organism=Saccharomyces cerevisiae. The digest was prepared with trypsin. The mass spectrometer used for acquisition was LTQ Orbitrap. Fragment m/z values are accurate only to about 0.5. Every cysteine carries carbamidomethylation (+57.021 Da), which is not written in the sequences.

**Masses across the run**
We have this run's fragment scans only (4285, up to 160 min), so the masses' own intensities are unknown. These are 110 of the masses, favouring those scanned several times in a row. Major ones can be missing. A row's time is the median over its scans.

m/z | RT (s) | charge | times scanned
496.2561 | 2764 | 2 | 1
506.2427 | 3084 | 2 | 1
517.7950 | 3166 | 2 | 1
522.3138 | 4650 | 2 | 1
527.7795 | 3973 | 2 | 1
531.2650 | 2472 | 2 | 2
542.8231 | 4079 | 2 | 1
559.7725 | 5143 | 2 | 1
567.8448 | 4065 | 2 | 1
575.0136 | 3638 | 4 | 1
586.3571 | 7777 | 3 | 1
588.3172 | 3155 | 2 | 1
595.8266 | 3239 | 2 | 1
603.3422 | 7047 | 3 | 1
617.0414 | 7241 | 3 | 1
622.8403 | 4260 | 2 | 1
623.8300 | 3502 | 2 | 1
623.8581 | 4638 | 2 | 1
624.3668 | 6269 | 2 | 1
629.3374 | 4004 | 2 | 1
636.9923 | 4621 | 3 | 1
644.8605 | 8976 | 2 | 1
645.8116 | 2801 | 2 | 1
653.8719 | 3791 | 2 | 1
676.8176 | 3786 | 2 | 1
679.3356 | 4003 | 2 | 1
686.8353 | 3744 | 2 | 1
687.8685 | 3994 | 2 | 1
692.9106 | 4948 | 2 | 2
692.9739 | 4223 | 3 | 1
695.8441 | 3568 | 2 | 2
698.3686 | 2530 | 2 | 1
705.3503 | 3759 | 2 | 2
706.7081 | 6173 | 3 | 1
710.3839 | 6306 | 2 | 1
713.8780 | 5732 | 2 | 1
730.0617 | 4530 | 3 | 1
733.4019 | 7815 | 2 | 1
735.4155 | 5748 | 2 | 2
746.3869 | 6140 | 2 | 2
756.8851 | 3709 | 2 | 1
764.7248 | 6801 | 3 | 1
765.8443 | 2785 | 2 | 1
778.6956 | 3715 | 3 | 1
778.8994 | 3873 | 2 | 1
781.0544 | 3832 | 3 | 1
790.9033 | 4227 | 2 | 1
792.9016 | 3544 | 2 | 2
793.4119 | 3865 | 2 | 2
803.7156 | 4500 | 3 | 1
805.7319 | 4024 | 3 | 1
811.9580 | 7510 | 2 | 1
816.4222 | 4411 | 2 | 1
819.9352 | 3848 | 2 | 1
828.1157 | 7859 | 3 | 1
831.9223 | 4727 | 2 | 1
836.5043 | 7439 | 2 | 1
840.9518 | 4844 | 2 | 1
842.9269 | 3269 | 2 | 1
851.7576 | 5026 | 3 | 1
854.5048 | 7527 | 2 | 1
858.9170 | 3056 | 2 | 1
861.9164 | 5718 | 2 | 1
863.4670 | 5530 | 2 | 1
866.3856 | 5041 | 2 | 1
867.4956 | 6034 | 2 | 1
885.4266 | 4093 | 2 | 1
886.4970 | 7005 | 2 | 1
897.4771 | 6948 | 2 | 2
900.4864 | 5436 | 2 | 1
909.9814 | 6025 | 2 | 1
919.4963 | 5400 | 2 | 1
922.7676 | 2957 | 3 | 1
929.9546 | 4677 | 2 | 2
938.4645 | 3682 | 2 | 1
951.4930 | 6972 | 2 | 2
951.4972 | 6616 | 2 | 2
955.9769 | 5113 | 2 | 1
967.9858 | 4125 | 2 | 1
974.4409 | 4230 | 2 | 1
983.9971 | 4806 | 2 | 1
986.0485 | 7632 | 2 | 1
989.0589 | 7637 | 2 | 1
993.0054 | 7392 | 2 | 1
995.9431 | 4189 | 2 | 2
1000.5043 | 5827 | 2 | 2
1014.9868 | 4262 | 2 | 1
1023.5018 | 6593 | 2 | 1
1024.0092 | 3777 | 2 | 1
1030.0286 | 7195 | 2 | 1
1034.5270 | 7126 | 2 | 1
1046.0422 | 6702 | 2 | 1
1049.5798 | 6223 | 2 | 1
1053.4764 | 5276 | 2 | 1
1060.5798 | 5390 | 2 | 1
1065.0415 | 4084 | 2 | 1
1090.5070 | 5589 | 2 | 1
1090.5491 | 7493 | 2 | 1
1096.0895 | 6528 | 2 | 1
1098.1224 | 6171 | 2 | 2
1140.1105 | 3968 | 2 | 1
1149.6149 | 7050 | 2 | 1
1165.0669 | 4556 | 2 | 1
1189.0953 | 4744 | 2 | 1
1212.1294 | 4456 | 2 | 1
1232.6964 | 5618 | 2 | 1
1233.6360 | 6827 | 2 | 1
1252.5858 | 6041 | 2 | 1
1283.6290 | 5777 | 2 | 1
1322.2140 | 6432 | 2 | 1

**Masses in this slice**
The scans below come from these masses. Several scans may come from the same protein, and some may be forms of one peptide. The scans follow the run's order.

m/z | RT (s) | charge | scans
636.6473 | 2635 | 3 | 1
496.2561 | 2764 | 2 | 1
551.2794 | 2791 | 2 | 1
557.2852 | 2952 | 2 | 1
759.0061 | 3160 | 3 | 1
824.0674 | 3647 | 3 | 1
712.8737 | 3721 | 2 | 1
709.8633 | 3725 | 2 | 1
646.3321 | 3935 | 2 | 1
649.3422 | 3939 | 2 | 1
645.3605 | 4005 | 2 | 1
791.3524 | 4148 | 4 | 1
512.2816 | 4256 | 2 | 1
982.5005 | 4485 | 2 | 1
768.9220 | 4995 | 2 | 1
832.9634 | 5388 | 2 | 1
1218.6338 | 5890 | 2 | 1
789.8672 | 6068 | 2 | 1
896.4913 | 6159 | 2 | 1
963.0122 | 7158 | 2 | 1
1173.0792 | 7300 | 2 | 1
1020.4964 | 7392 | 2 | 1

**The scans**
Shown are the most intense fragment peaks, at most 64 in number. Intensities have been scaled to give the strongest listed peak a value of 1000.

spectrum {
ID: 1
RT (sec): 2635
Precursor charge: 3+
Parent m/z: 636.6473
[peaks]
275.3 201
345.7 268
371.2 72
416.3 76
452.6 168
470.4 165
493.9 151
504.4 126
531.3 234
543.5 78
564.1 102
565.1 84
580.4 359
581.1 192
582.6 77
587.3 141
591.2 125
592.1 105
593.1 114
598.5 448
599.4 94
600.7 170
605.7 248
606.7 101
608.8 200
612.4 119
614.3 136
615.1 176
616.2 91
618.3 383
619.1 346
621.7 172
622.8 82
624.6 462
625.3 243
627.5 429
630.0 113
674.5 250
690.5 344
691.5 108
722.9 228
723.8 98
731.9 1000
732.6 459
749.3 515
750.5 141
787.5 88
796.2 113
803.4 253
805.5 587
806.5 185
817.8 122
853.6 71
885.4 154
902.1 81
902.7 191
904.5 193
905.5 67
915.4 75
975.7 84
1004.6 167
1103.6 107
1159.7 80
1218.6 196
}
Peak labels: no ion series assigned
Candidate peptides: no peptide assigned

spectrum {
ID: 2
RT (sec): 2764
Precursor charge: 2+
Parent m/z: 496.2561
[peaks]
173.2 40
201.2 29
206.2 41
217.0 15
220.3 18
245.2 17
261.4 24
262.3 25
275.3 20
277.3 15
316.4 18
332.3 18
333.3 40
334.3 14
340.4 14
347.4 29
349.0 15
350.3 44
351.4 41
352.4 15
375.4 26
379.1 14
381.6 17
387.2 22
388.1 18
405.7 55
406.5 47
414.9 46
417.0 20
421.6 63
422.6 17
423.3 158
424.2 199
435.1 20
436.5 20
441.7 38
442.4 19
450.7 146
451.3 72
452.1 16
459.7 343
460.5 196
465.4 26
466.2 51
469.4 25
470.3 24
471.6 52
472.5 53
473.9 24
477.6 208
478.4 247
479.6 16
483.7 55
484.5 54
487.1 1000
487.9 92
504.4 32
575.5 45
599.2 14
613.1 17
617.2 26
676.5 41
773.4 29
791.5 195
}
Peak labels:
173.2: a2+
201.2: b2+
262.3: y2+
375.4: y3+
487.1: precursor-H2O++
504.4: y4+
575.5: y5+
676.5: y6+
773.4: y7-H2O+
791.5: y7+
Candidate peptides:
* SLDTAELSR [98%]
Source protein: CDC25-like phosphatase YCH1 (YCH1, P42937)

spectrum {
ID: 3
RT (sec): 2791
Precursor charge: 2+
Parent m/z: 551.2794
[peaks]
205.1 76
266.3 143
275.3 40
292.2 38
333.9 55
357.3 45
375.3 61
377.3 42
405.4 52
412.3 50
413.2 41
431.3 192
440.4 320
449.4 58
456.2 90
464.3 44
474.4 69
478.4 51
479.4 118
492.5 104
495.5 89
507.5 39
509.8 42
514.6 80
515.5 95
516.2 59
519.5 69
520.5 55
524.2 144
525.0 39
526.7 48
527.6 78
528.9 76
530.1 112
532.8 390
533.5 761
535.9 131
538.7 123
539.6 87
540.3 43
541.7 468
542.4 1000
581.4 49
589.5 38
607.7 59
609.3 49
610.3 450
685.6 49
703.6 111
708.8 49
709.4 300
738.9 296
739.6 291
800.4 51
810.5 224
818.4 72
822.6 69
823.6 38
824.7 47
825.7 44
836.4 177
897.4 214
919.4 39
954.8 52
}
Peak labels:
205.1: b2+
266.3: y2+
292.2: b3+
375.3: b4-H2O+
440.4: y8-H2O++
449.4: y8++
464.3: a5+
495.5: y4+
542.4: precursor-H2O++
610.3: y5+
709.4: y6+
810.5: y7+
818.4: b8-H2O+
836.4: b8+
897.4: y8+
Candidate peptides:
* FGSTVDNDLK[+6.0201] [99%]
Source protein: Probable ATP-dependent RNA helicase DHR1 (ECM16, Q04217)

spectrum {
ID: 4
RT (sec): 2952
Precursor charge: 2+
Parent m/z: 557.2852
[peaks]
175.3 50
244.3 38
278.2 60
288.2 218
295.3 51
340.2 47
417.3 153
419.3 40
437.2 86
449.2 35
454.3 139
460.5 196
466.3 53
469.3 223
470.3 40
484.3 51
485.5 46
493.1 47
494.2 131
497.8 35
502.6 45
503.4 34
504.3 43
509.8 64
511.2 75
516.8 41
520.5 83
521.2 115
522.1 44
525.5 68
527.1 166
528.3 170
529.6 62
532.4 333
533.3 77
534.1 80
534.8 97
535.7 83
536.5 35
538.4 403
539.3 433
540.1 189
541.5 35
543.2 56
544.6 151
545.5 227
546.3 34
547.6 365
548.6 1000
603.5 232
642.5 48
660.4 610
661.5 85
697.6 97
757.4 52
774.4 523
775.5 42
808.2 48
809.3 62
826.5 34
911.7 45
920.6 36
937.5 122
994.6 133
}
Peak labels: no ion series assigned
Candidate peptides: unknown

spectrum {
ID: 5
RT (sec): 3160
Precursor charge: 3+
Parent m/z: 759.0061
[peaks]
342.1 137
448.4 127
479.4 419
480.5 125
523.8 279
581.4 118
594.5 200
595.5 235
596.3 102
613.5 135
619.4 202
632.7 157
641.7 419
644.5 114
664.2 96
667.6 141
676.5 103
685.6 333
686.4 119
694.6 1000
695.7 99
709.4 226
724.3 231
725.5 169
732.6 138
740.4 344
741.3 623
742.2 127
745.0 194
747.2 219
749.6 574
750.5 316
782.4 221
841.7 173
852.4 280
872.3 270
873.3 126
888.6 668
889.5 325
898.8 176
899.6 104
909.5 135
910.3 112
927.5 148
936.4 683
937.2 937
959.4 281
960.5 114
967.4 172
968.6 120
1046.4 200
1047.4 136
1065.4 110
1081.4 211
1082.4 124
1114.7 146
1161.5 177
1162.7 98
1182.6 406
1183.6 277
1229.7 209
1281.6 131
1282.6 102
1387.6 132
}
Peak labels:
479.4: y4+
480.5: y4+ 13C
523.8: y9++
581.4: y10++
594.5: y5+
667.6: y17+++
694.6: y12++
709.4: y6+
741.3: b7-H2O+
742.2: b7-H2O+ 13C
841.7: b15++
872.3: y7+
873.3: y7+ 13C
898.8: b16++
936.4: y16++
959.4: y8+
960.5: y8+ 13C
967.4: b9-H2O+
1046.4: y9+
1047.4: y9+ 13C
1114.7: b10+
1161.5: y10+
1162.7: y10+ 13C
1229.7: b11+
1387.6: y12+
Candidate peptides:
* AGFKPEEEPEDSSYDDFGKK [99%]
Source protein: Histone deacetylase HOS3 (HOS3, Q02959)

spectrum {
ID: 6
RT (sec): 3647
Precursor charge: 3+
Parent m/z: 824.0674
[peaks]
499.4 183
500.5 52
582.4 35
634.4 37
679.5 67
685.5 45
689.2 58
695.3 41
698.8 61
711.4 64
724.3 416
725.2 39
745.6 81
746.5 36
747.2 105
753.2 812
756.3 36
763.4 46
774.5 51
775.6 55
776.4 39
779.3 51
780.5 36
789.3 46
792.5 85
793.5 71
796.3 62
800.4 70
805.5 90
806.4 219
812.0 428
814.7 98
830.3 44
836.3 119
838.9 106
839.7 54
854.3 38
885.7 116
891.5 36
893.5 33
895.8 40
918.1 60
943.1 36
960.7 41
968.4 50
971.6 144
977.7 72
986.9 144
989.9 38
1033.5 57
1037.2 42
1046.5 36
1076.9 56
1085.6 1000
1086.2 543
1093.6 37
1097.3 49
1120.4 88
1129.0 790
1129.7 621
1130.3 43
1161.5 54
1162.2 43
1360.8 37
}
Peak labels:
499.4: y4+
500.5: y4+ 13C
679.5: y12++
685.5: y6+
724.3: y20+++
753.2: y21+++
800.4: b8+
836.3: y15++
885.7: y8+ or y16++
893.5: b17++
971.6: y18++
986.9: b19++
1037.2: y19++
1085.6: y20++
1120.4: y21-H2O++
1129.0: y21++ or y10+
Candidate peptides:
* NVSPMGDVPTDTKNEEASVPINR [99%]
Source protein: Kelch repeat-containing protein 1 (KEL1, P38853)

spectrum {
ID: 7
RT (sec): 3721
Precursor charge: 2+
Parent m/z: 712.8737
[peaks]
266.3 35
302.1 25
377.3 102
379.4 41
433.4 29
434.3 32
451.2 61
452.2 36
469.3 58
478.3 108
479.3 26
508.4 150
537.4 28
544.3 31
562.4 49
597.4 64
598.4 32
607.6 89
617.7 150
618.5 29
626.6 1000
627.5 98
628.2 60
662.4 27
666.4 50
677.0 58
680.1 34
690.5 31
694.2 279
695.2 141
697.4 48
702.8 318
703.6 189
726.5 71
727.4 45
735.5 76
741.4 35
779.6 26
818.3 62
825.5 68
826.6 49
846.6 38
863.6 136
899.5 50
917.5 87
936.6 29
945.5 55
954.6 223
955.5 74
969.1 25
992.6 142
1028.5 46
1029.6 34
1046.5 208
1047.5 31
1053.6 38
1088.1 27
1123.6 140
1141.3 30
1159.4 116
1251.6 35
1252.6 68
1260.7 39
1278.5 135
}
Peak labels:
266.3: y2+
302.1: b3+
379.4: y3+
508.4: y4+
544.3: b5-H2O+
607.6: y5+
626.6: y10++
735.5: y6+
818.3: b7+
846.6: y7-NH3+
863.6: y7+
899.5: b8-H2O+
917.5: b8+
992.6: y8+
1028.5: b9-H2O+
1029.6: b9-H2O+ 13C
1046.5: b9+
1047.5: b9+ 13C
1123.6: y9+
1159.4: b10+
1252.6: y10+
Candidate peptides:
* TAEMEQQVEILK[+6.0201] [99%]
Source protein: Protein SLA2 (SLA2, P33338)

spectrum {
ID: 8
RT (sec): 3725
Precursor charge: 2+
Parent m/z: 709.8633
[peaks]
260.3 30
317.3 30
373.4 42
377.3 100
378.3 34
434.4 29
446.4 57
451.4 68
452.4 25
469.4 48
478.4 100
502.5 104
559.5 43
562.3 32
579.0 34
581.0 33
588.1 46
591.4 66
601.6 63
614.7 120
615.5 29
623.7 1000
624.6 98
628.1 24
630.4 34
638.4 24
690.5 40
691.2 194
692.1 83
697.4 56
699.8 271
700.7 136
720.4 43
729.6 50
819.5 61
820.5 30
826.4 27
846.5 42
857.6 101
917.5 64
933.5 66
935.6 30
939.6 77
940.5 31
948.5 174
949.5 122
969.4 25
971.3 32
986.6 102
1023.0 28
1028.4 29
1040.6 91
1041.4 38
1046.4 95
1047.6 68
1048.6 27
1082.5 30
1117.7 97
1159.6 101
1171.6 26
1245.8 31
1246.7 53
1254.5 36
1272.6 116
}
Compared with scan 7, the neutral mass is about 6.02 Da lighter. Recurring here: that scan's b8+, b9+ and b10+. Moved by the same mass: scan 7's y2+ to 260.3, y3+ to 373.4, y4+ to 502.5, y5+ to 601.6, y6+ to 729.6.
Peak labels:
260.3: y2+
373.4: y3+
502.5: y4+
559.5: y9++
562.3: b5+
601.6: y5+
623.7: y10++
729.6: y6+
857.6: y7+
917.5: b8+
986.6: y8+
1046.4: b9+
1047.6: b9+ 13C
1117.7: y9+
1159.6: b10+
1246.7: y10+
1272.6: b11+
Candidate peptides:
* TAEMEQQVEILK [99%]
Source protein: Protein SLA2 (SLA2, P33338)

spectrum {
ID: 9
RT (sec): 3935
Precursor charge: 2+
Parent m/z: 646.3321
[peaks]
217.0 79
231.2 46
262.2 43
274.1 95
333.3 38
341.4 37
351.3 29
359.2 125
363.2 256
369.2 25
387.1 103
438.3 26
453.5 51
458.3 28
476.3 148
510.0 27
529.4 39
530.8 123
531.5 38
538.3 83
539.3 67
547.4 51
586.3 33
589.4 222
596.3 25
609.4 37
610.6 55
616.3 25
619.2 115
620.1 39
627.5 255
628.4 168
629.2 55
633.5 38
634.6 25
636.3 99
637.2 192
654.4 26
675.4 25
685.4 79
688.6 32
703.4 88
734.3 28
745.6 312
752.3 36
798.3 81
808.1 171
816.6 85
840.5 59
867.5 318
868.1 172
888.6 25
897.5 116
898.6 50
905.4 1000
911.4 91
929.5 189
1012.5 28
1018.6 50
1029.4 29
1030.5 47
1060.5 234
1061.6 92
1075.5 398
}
Peak labels:
217.0: b2+
262.2: y2+
274.1: b3+
359.2: a4+
363.2: y3+
369.2: b4-H2O+
387.1: b4+
458.3: y4-H2O+
476.3: y4+
510.0: y9++
538.3: y10++
547.4: b5+
586.3: b6-H2O+
589.4: y5+
637.2: precursor-H2O++
685.4: b7-H2O+
688.6: y6+
703.4: b7+
745.6: y7+
798.3: b8-H2O+
816.6: b8+
905.4: y8+
911.4: b9-H2O+
929.5: b9+
1012.5: b10-H2O+
1018.6: y9+
1030.5: b10+
1075.5: y10+
Candidate peptides:
* SEGICGVLITDK [99%]
Source protein: Synaptobrevin homolog YKT6 (YKT6, P36015)

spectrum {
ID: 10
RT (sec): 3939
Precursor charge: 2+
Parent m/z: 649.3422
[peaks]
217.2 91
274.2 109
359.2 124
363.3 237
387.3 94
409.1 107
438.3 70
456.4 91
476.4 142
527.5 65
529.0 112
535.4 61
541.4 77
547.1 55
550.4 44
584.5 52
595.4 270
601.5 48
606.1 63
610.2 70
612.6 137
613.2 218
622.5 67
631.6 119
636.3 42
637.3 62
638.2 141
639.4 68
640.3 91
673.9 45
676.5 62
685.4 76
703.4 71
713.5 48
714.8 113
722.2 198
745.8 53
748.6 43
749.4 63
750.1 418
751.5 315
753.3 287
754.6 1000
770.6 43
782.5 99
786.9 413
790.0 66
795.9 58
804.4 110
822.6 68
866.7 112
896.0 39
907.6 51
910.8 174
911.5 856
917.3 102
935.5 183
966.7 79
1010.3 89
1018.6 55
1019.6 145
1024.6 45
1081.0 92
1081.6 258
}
Against scan 9, this peptide measures about 6.02 Da heavier. Shared peaks include scan 9's b2+, b3+, b4+, b5+ and b7+. Moved by the same mass: that scan's y5+ to 595.4, y7+ to 751.5, y8+ to 911.5, y9+ to 1024.6, y10+ to 1081.6.
Peak labels:
217.2: b2+
274.2: b3+
359.2: a4+
387.3: b4+
456.4: y8++
541.4: y10++
547.1: b5+
595.4: y5+
640.3: precursor-H2O++
676.5: y6-H2O+
685.4: b7-H2O+
703.4: b7+
751.5: y7+
911.5: y8+
1024.6: y9+
1081.6: y10+
Candidate peptides:
* SEGICGVLITDK[+6.0201] [99%]
Source protein: Synaptobrevin homolog YKT6 (YKT6, P36015)

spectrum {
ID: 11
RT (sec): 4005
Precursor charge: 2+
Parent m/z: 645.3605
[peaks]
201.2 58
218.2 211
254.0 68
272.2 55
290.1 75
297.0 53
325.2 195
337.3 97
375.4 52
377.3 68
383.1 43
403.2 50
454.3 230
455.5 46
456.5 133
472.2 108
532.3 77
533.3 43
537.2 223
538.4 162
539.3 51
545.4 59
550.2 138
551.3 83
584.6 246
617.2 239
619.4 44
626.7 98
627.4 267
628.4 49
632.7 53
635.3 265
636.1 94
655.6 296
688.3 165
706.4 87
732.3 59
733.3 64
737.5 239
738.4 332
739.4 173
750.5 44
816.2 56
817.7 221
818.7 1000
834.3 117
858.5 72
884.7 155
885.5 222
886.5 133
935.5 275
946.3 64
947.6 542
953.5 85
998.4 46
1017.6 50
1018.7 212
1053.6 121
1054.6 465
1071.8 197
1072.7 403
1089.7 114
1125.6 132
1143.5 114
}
Peak labels: no ion series assigned
Candidate peptides: no reliable match

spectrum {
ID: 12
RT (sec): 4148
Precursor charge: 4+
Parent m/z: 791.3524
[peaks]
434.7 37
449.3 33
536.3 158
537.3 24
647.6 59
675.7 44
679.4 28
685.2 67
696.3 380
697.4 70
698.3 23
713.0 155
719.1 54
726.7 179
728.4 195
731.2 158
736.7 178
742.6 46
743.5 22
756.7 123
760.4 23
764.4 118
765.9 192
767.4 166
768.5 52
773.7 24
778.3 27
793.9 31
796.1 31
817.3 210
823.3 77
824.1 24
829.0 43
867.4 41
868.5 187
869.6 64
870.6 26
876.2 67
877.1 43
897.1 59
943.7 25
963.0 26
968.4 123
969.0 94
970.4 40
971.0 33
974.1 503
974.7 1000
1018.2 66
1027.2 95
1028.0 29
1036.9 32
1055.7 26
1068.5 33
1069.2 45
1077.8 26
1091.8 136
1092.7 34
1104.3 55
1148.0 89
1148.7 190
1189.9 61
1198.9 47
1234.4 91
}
Peak labels:
449.3: y3+
536.3: y4+
537.3: y4+ 13C
696.3: y5+
697.4: y5+ 13C
728.4: b18+++
765.9: b19+++
767.4: y6+
768.5: y6+ 13C
868.5: y7+
869.6: y7+ 13C
897.1: b15++
974.1: y24+++
1018.2: b17++
1091.8: b18++
1148.0: b19++
1234.4: b21++
Candidate peptides:
* LEPVDFEKDDDTNHHIEFITACSNCR [99%]
Source protein: Ubiquitin-activating enzyme E1 1 (UBA1, P22515)

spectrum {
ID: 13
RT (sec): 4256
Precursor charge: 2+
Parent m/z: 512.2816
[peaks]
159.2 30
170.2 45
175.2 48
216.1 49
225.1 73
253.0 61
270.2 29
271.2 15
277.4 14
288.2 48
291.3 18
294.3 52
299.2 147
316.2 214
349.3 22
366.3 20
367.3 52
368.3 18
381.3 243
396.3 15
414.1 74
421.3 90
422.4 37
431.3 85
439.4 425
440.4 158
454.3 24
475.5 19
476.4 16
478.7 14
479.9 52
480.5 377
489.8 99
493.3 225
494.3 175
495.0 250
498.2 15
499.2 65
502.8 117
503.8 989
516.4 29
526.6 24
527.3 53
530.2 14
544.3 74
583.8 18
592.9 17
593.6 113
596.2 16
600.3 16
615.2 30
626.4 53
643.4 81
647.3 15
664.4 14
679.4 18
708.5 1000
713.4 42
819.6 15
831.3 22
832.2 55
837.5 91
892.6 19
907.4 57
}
Peak labels:
288.2: a2+
294.3: y2+
299.2: b2-NH3+
316.2: b2+
381.3: y3+
431.3: b3+
480.5: y4+
516.4: a4+
544.3: b4+
593.6: y5+
643.4: b5+
708.5: y6+
713.4: b6-NH3+
837.5: y7+
Candidate peptides:
* WEDIVSLR[+6.0201] [99%]
Source protein: Nucleoporin NUP133 (NUP133, P36161)

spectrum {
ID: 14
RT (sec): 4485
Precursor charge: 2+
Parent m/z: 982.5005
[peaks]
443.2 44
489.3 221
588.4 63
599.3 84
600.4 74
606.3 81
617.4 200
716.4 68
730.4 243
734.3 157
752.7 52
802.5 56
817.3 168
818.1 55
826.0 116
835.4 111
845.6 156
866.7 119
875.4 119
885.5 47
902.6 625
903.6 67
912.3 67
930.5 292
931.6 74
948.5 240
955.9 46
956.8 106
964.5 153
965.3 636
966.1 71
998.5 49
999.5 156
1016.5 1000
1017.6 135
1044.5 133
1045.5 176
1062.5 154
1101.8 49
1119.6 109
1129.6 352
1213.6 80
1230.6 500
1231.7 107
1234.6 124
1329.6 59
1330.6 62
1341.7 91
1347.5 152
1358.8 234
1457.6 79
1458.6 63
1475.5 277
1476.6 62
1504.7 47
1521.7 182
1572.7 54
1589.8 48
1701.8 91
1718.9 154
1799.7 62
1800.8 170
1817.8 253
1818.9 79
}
Peak labels:
443.2: b4+
489.3: y4+
588.4: b5-H2O+
599.3: y5-H2O+
606.3: b5+
617.4: y5+
716.4: b6-H2O+
730.4: y6+
734.3: b6+
817.3: b7-H2O+
818.1: b7-H2O+ 13C
826.0: y14++
835.4: b7+
845.6: y7+
875.4: y15++
885.5: y8-NH3+
902.6: y8+
903.6: y8+ 13C
930.5: b8-H2O+
931.6: b8-H2O+ 13C
948.5: b8+
998.5: y9-H2O+
999.5: y9-NH3+
1016.5: y9+
1017.6: y9+ 13C
1044.5: b9-H2O+
1045.5: b9-NH3+
1062.5: b9+
1119.6: b10+
1129.6: y10+
1213.6: y11-NH3+
1230.6: y11+
1231.7: y11+ 13C
1234.6: b11+
1329.6: b12-H2O+
1330.6: b12-NH3+
1341.7: y12-NH3+
1347.5: b12+
1358.8: y12+
1457.6: b13-H2O+
1475.5: b13+
1476.6: b13+ 13C
1504.7: y13-NH3+
1521.7: y13+
1572.7: b14-NH3+
1589.8: b14+
1701.8: b15-NH3+
1718.9: b15+
1799.7: b16-H2O+
1800.8: b16-NH3+
1817.8: b16+
1818.9: b16+ 13C
Candidate peptides:
* TLVEYQTLNGDLQNEVK [99%]
Source protein: Myosin-2 (MYO2, P19524)

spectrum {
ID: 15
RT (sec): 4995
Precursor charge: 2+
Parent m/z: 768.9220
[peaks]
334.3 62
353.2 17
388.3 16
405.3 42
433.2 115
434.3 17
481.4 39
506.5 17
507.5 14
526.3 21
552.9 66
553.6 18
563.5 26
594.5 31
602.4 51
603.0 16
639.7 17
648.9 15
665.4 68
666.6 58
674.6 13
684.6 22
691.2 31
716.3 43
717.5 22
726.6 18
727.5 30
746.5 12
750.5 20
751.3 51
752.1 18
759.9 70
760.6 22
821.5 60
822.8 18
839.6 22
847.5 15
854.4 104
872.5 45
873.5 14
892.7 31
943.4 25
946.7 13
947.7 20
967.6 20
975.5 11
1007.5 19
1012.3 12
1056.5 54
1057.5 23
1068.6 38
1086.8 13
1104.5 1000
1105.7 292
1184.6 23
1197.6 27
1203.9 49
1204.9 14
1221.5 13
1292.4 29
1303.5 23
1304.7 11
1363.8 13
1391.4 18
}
Peak labels:
334.3: b3+
405.3: a4+
433.2: b4+
434.3: b4+ 13C
481.4: y4+
552.9: y11++
594.5: y5+
602.4: y12++
665.4: y6+
716.3: b7+
717.5: b7+ 13C
759.9: precursor-H2O++
821.5: y8+
854.4: b9-H2O+
872.5: b9+
873.5: b9+ 13C
892.7: y9+
943.4: b10+
1056.5: b11+
1057.5: b11+ 13C
1104.5: y11+
1105.7: y11+ 13C
1184.6: b12+
1203.9: y12+
1204.9: y12+ 13C
Candidate peptides:
* GFEVPDAGVAIQLSK[+6.0201] [99%]
Source protein: Myosin-2 (MYO2, P19524)

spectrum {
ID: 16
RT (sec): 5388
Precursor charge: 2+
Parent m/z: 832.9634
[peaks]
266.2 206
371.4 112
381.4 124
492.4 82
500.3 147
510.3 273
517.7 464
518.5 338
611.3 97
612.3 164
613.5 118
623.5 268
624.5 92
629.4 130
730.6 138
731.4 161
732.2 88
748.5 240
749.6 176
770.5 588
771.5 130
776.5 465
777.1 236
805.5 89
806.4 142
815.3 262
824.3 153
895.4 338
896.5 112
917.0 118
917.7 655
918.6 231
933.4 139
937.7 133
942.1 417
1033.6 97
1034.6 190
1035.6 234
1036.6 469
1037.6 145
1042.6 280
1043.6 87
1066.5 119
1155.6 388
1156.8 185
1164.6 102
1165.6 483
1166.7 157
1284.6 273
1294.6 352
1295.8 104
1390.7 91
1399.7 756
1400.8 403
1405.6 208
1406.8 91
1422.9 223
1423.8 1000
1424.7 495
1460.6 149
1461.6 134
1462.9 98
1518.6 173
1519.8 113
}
Peak labels: no ion series assigned
Candidate peptides: no peptide assigned

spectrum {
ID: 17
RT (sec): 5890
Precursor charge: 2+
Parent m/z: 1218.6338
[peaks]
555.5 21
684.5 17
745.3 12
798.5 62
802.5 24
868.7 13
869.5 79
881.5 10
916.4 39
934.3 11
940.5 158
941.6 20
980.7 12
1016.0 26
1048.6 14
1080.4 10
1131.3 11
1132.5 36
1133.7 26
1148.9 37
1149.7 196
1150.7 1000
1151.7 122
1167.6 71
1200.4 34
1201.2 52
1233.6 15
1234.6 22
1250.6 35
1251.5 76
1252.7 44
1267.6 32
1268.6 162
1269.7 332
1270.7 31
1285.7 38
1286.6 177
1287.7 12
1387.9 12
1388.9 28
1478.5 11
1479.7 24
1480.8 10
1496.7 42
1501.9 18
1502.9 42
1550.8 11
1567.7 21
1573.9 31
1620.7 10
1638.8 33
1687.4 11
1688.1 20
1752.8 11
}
Peak labels: no ion series assigned
Candidate peptides: unidentified

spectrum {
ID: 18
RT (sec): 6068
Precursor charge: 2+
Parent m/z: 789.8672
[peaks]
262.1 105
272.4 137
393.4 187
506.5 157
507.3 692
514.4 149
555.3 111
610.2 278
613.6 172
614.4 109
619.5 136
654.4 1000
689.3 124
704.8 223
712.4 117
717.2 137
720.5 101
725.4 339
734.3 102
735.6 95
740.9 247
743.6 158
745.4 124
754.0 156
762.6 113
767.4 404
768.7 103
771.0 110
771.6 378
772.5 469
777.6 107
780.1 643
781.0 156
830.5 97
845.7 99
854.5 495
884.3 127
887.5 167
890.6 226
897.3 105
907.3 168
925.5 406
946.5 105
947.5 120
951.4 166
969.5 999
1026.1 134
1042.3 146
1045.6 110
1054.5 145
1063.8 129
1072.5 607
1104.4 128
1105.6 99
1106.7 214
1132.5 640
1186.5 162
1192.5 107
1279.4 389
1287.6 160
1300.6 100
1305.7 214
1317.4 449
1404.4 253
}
Peak labels:
262.1: y2+
272.4: a3+
393.4: y3+
507.3: y4+
610.2: b5+
654.4: y5+
704.8: y11++
725.4: b6+
767.4: y6+
854.5: y7+
907.3: b8-H2O+
925.5: b8+
969.5: y8+
1054.5: b9-H2O+
1072.5: b9+
1132.5: y9+
1186.5: b10+
1279.4: y10+
1300.6: b11-NH3+
1317.4: b11+
Candidate peptides:
* GIEFYDSLFNMSR [99%]
Source protein: Vacuolar-sorting protein BRO1 (BRO1, P48582)

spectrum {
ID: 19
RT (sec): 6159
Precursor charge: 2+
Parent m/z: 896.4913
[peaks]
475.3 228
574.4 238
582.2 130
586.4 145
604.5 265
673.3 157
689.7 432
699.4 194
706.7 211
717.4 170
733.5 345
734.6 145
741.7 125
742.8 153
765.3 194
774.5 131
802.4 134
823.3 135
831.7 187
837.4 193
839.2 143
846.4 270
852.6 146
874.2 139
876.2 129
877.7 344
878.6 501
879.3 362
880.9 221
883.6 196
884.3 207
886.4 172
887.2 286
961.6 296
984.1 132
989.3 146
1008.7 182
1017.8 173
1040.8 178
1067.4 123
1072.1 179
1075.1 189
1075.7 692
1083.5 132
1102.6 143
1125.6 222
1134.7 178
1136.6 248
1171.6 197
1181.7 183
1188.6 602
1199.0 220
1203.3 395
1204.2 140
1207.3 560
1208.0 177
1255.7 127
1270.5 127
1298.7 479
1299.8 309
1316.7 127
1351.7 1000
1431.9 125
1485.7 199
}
Peak labels:
586.4: b5-H2O+ or y5-H2O+
604.5: b5+ or y5+
699.4: b6-H2O+
717.4: b6+
733.5: y6+
734.6: y6+ 13C
831.7: b7+
846.4: y7+
961.6: y8+
1075.7: y9+
1171.6: y10-NH3+ or b10-NH3+
1188.6: y10+
1351.7: y11+
1431.9: b12+
Candidate peptides:
* LTLIYLNDLENETLK [99%]
Source protein: Myosin-4 (MYO4, P32492)

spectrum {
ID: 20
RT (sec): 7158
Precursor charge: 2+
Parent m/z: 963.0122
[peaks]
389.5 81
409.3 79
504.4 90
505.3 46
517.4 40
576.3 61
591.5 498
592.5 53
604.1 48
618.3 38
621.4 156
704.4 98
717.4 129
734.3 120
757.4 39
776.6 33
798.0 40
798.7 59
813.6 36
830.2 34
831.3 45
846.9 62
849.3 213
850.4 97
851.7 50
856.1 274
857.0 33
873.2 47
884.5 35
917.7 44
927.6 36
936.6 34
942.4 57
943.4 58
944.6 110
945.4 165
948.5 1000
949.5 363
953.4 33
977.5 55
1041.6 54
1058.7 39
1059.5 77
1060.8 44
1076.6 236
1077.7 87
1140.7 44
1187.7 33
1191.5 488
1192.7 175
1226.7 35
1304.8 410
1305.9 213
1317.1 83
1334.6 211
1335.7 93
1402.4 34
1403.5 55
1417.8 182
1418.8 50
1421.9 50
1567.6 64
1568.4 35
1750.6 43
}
Peak labels:
389.5: y3+
504.4: y4+
591.5: y5+
592.5: y5+ 13C
604.1: b5-NH3+
621.4: b5+
704.4: y6+
717.4: b6-NH3+
734.3: b6+
831.3: b7-H2O+
849.3: b7+
850.4: b7+ 13C
851.7: y7+
948.5: y8+
949.5: y8+ 13C
977.5: b8+
1058.7: y9-H2O+
1059.5: y9-NH3+
1076.6: y9+
1077.7: y9+ 13C
1191.5: y10+
1192.7: y10+ 13C
1304.8: y11+
1305.9: y11+ 13C
1334.6: b11+
1335.7: b11+ 13C
1417.8: y12+
1418.8: y12+ 13C
1421.9: b12+
Candidate peptides:
* VNFFILDQPFISDTLR [99%]
Source protein: Killer toxin-resistance protein 5 (KRE5, P22023)

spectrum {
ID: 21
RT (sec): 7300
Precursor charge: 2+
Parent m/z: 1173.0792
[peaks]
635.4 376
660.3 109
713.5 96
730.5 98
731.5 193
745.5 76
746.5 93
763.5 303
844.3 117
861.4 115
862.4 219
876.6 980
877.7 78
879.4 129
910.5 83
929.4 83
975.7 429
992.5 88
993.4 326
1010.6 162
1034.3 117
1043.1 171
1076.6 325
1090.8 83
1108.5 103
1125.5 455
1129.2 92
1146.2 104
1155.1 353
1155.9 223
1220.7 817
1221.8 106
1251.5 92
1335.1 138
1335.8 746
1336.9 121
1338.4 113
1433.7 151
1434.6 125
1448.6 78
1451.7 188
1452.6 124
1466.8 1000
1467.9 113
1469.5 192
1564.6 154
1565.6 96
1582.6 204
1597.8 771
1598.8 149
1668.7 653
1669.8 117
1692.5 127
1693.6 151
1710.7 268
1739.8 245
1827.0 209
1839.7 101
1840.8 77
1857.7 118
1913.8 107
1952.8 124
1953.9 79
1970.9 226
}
Peak labels:
635.4: y5+
660.3: b7-NH3+
730.5: b8-H2O+
731.5: b8-NH3+
745.5: y6-H2O+
763.5: y6+
861.4: b9-H2O+
862.4: b9-NH3+
876.6: y7+
877.7: y7+ 13C
879.4: b9+
975.7: y8+
992.5: b10-H2O+
993.4: b10-NH3+
1010.6: b10+
1043.1: y20++
1076.6: y9+
1108.5: b11-NH3+
1125.5: b11+
1220.7: y11+
1221.8: y11+ 13C
1251.5: b13-H2O+
1335.8: y12+
1336.9: y12+ 13C
1448.6: y13-H2O+
1451.7: b15-H2O+
1466.8: y13+
1467.9: y13+ 13C
1469.5: b15+
1564.6: b16-H2O+
1565.6: b16-H2O+ 13C
1582.6: b16+
1597.8: y14+
1598.8: y14+ 13C
1668.7: y15+
1669.8: y15+ 13C
1693.6: b17-NH3+
1710.7: b17+
1739.8: y16+
1827.0: y17+
1839.7: b18-H2O+
1857.7: b18+
1913.8: y18+
1970.9: b19+
Candidate peptides:
* FLGNSSAAMMDGSTVLQFLDIK [99%]
Source protein: Oxysterol-binding protein homolog 6 (OSH6, Q02201)

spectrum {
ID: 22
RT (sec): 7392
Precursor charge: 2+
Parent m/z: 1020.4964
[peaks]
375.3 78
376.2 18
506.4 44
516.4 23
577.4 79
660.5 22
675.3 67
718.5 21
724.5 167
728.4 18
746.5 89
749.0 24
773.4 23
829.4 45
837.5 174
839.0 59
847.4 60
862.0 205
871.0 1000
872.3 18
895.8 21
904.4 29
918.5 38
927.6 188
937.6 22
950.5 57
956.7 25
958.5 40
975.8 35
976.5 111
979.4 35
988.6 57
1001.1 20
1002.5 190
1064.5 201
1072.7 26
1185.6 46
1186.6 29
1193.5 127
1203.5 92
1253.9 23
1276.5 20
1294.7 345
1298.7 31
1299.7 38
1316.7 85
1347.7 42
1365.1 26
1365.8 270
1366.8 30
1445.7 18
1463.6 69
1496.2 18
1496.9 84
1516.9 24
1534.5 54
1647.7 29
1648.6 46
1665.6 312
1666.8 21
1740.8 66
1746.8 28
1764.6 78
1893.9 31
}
Peak labels:
375.3: y3+
376.2: y3+ 13C
506.4: y4+
516.4: a5+
577.4: y5+
675.3: b6+
718.5: a7+
724.5: y6+
728.4: b7-H2O+
746.5: b7+
749.0: y13++
829.4: b8-H2O+
837.5: y7+
847.4: b8+
862.0: y15-H2O++
871.0: y15++
927.6: y16++
950.5: y8+
958.5: b9-H2O+
976.5: b9+
1064.5: y9+
1072.7: b10-H2O+
1185.6: b11-H2O+
1193.5: y10+
1203.5: b11+
1294.7: y11+
1298.7: b12-H2O+
1299.7: b12-NH3+
1316.7: b12+
1347.7: y12-H2O+
1365.8: y12+
1366.8: y12+ 13C
1445.7: b13-H2O+
1463.6: b13+
1496.9: y13+
1516.9: b14-H2O+
1647.7: b15-H2O+
1648.6: b15-NH3+
1665.6: b15+
1666.8: b15+ 13C
1740.8: y15+
1746.8: b16-H2O+
1893.9: b17+
Candidate peptides:
* GELPFMATENIIM[+15.9949]AMVEK [99%]
Source protein: Adenylosuccinate lyase (ADE13, Q05911)

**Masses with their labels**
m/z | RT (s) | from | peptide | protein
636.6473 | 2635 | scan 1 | unknown | -
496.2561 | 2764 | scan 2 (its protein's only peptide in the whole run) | SLDTAELSR | YCH1 (rests on one peptide)
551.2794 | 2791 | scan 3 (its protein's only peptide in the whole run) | FGSTVDNDLK[+6.0201] | ECM16 (rests on one peptide)
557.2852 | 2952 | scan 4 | unknown | -
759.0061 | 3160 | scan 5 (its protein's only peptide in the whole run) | AGFKPEEEPEDSSYDDFGKK | HOS3 (rests on one peptide)
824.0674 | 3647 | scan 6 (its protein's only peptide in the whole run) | NVSPMGDVPTDTKNEEASVPINR | KEL1 (rests on one peptide)
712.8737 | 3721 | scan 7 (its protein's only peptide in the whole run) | TAEMEQQVEILK[+6.0201] | SLA2 (rests on one peptide)
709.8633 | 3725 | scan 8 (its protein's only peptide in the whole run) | TAEMEQQVEILK | SLA2 (rests on one peptide)
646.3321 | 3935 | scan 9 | SEGICGVLITDK | YKT6
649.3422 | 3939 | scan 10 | SEGICGVLITDK[+6.0201] | YKT6
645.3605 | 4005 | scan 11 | unknown | -
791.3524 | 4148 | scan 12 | LEPVDFEKDDDTNHHIEFITACSNCR | UBA1
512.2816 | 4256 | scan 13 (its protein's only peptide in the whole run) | WEDIVSLR[+6.0201] | NUP133 (rests on one peptide)
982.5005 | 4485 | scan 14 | TLVEYQTLNGDLQNEVK | MYO2
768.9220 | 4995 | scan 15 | GFEVPDAGVAIQLSK[+6.0201] | MYO2
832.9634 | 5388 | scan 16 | unknown | -
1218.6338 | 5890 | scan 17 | unknown | -
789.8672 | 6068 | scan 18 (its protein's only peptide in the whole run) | GIEFYDSLFNMSR | BRO1 (rests on one peptide)
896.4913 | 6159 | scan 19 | LTLIYLNDLENETLK | MYO4
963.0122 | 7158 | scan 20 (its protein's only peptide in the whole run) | VNFFILDQPFISDTLR | KRE5 (rests on one peptide)
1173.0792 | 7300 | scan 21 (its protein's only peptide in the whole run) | FLGNSSAAMMDGSTVLQFLDIK | OSH6 (rests on one peptide)
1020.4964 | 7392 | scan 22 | GELPFMATENIIM[+15.9949]AMVEK | ADE13

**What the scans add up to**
- Scans 14 and 15: 2 peptides of Myosin-2 (MYO2, P19524). These scans cover residues 1055-1071 and 1181-1195 of its 1574 residues.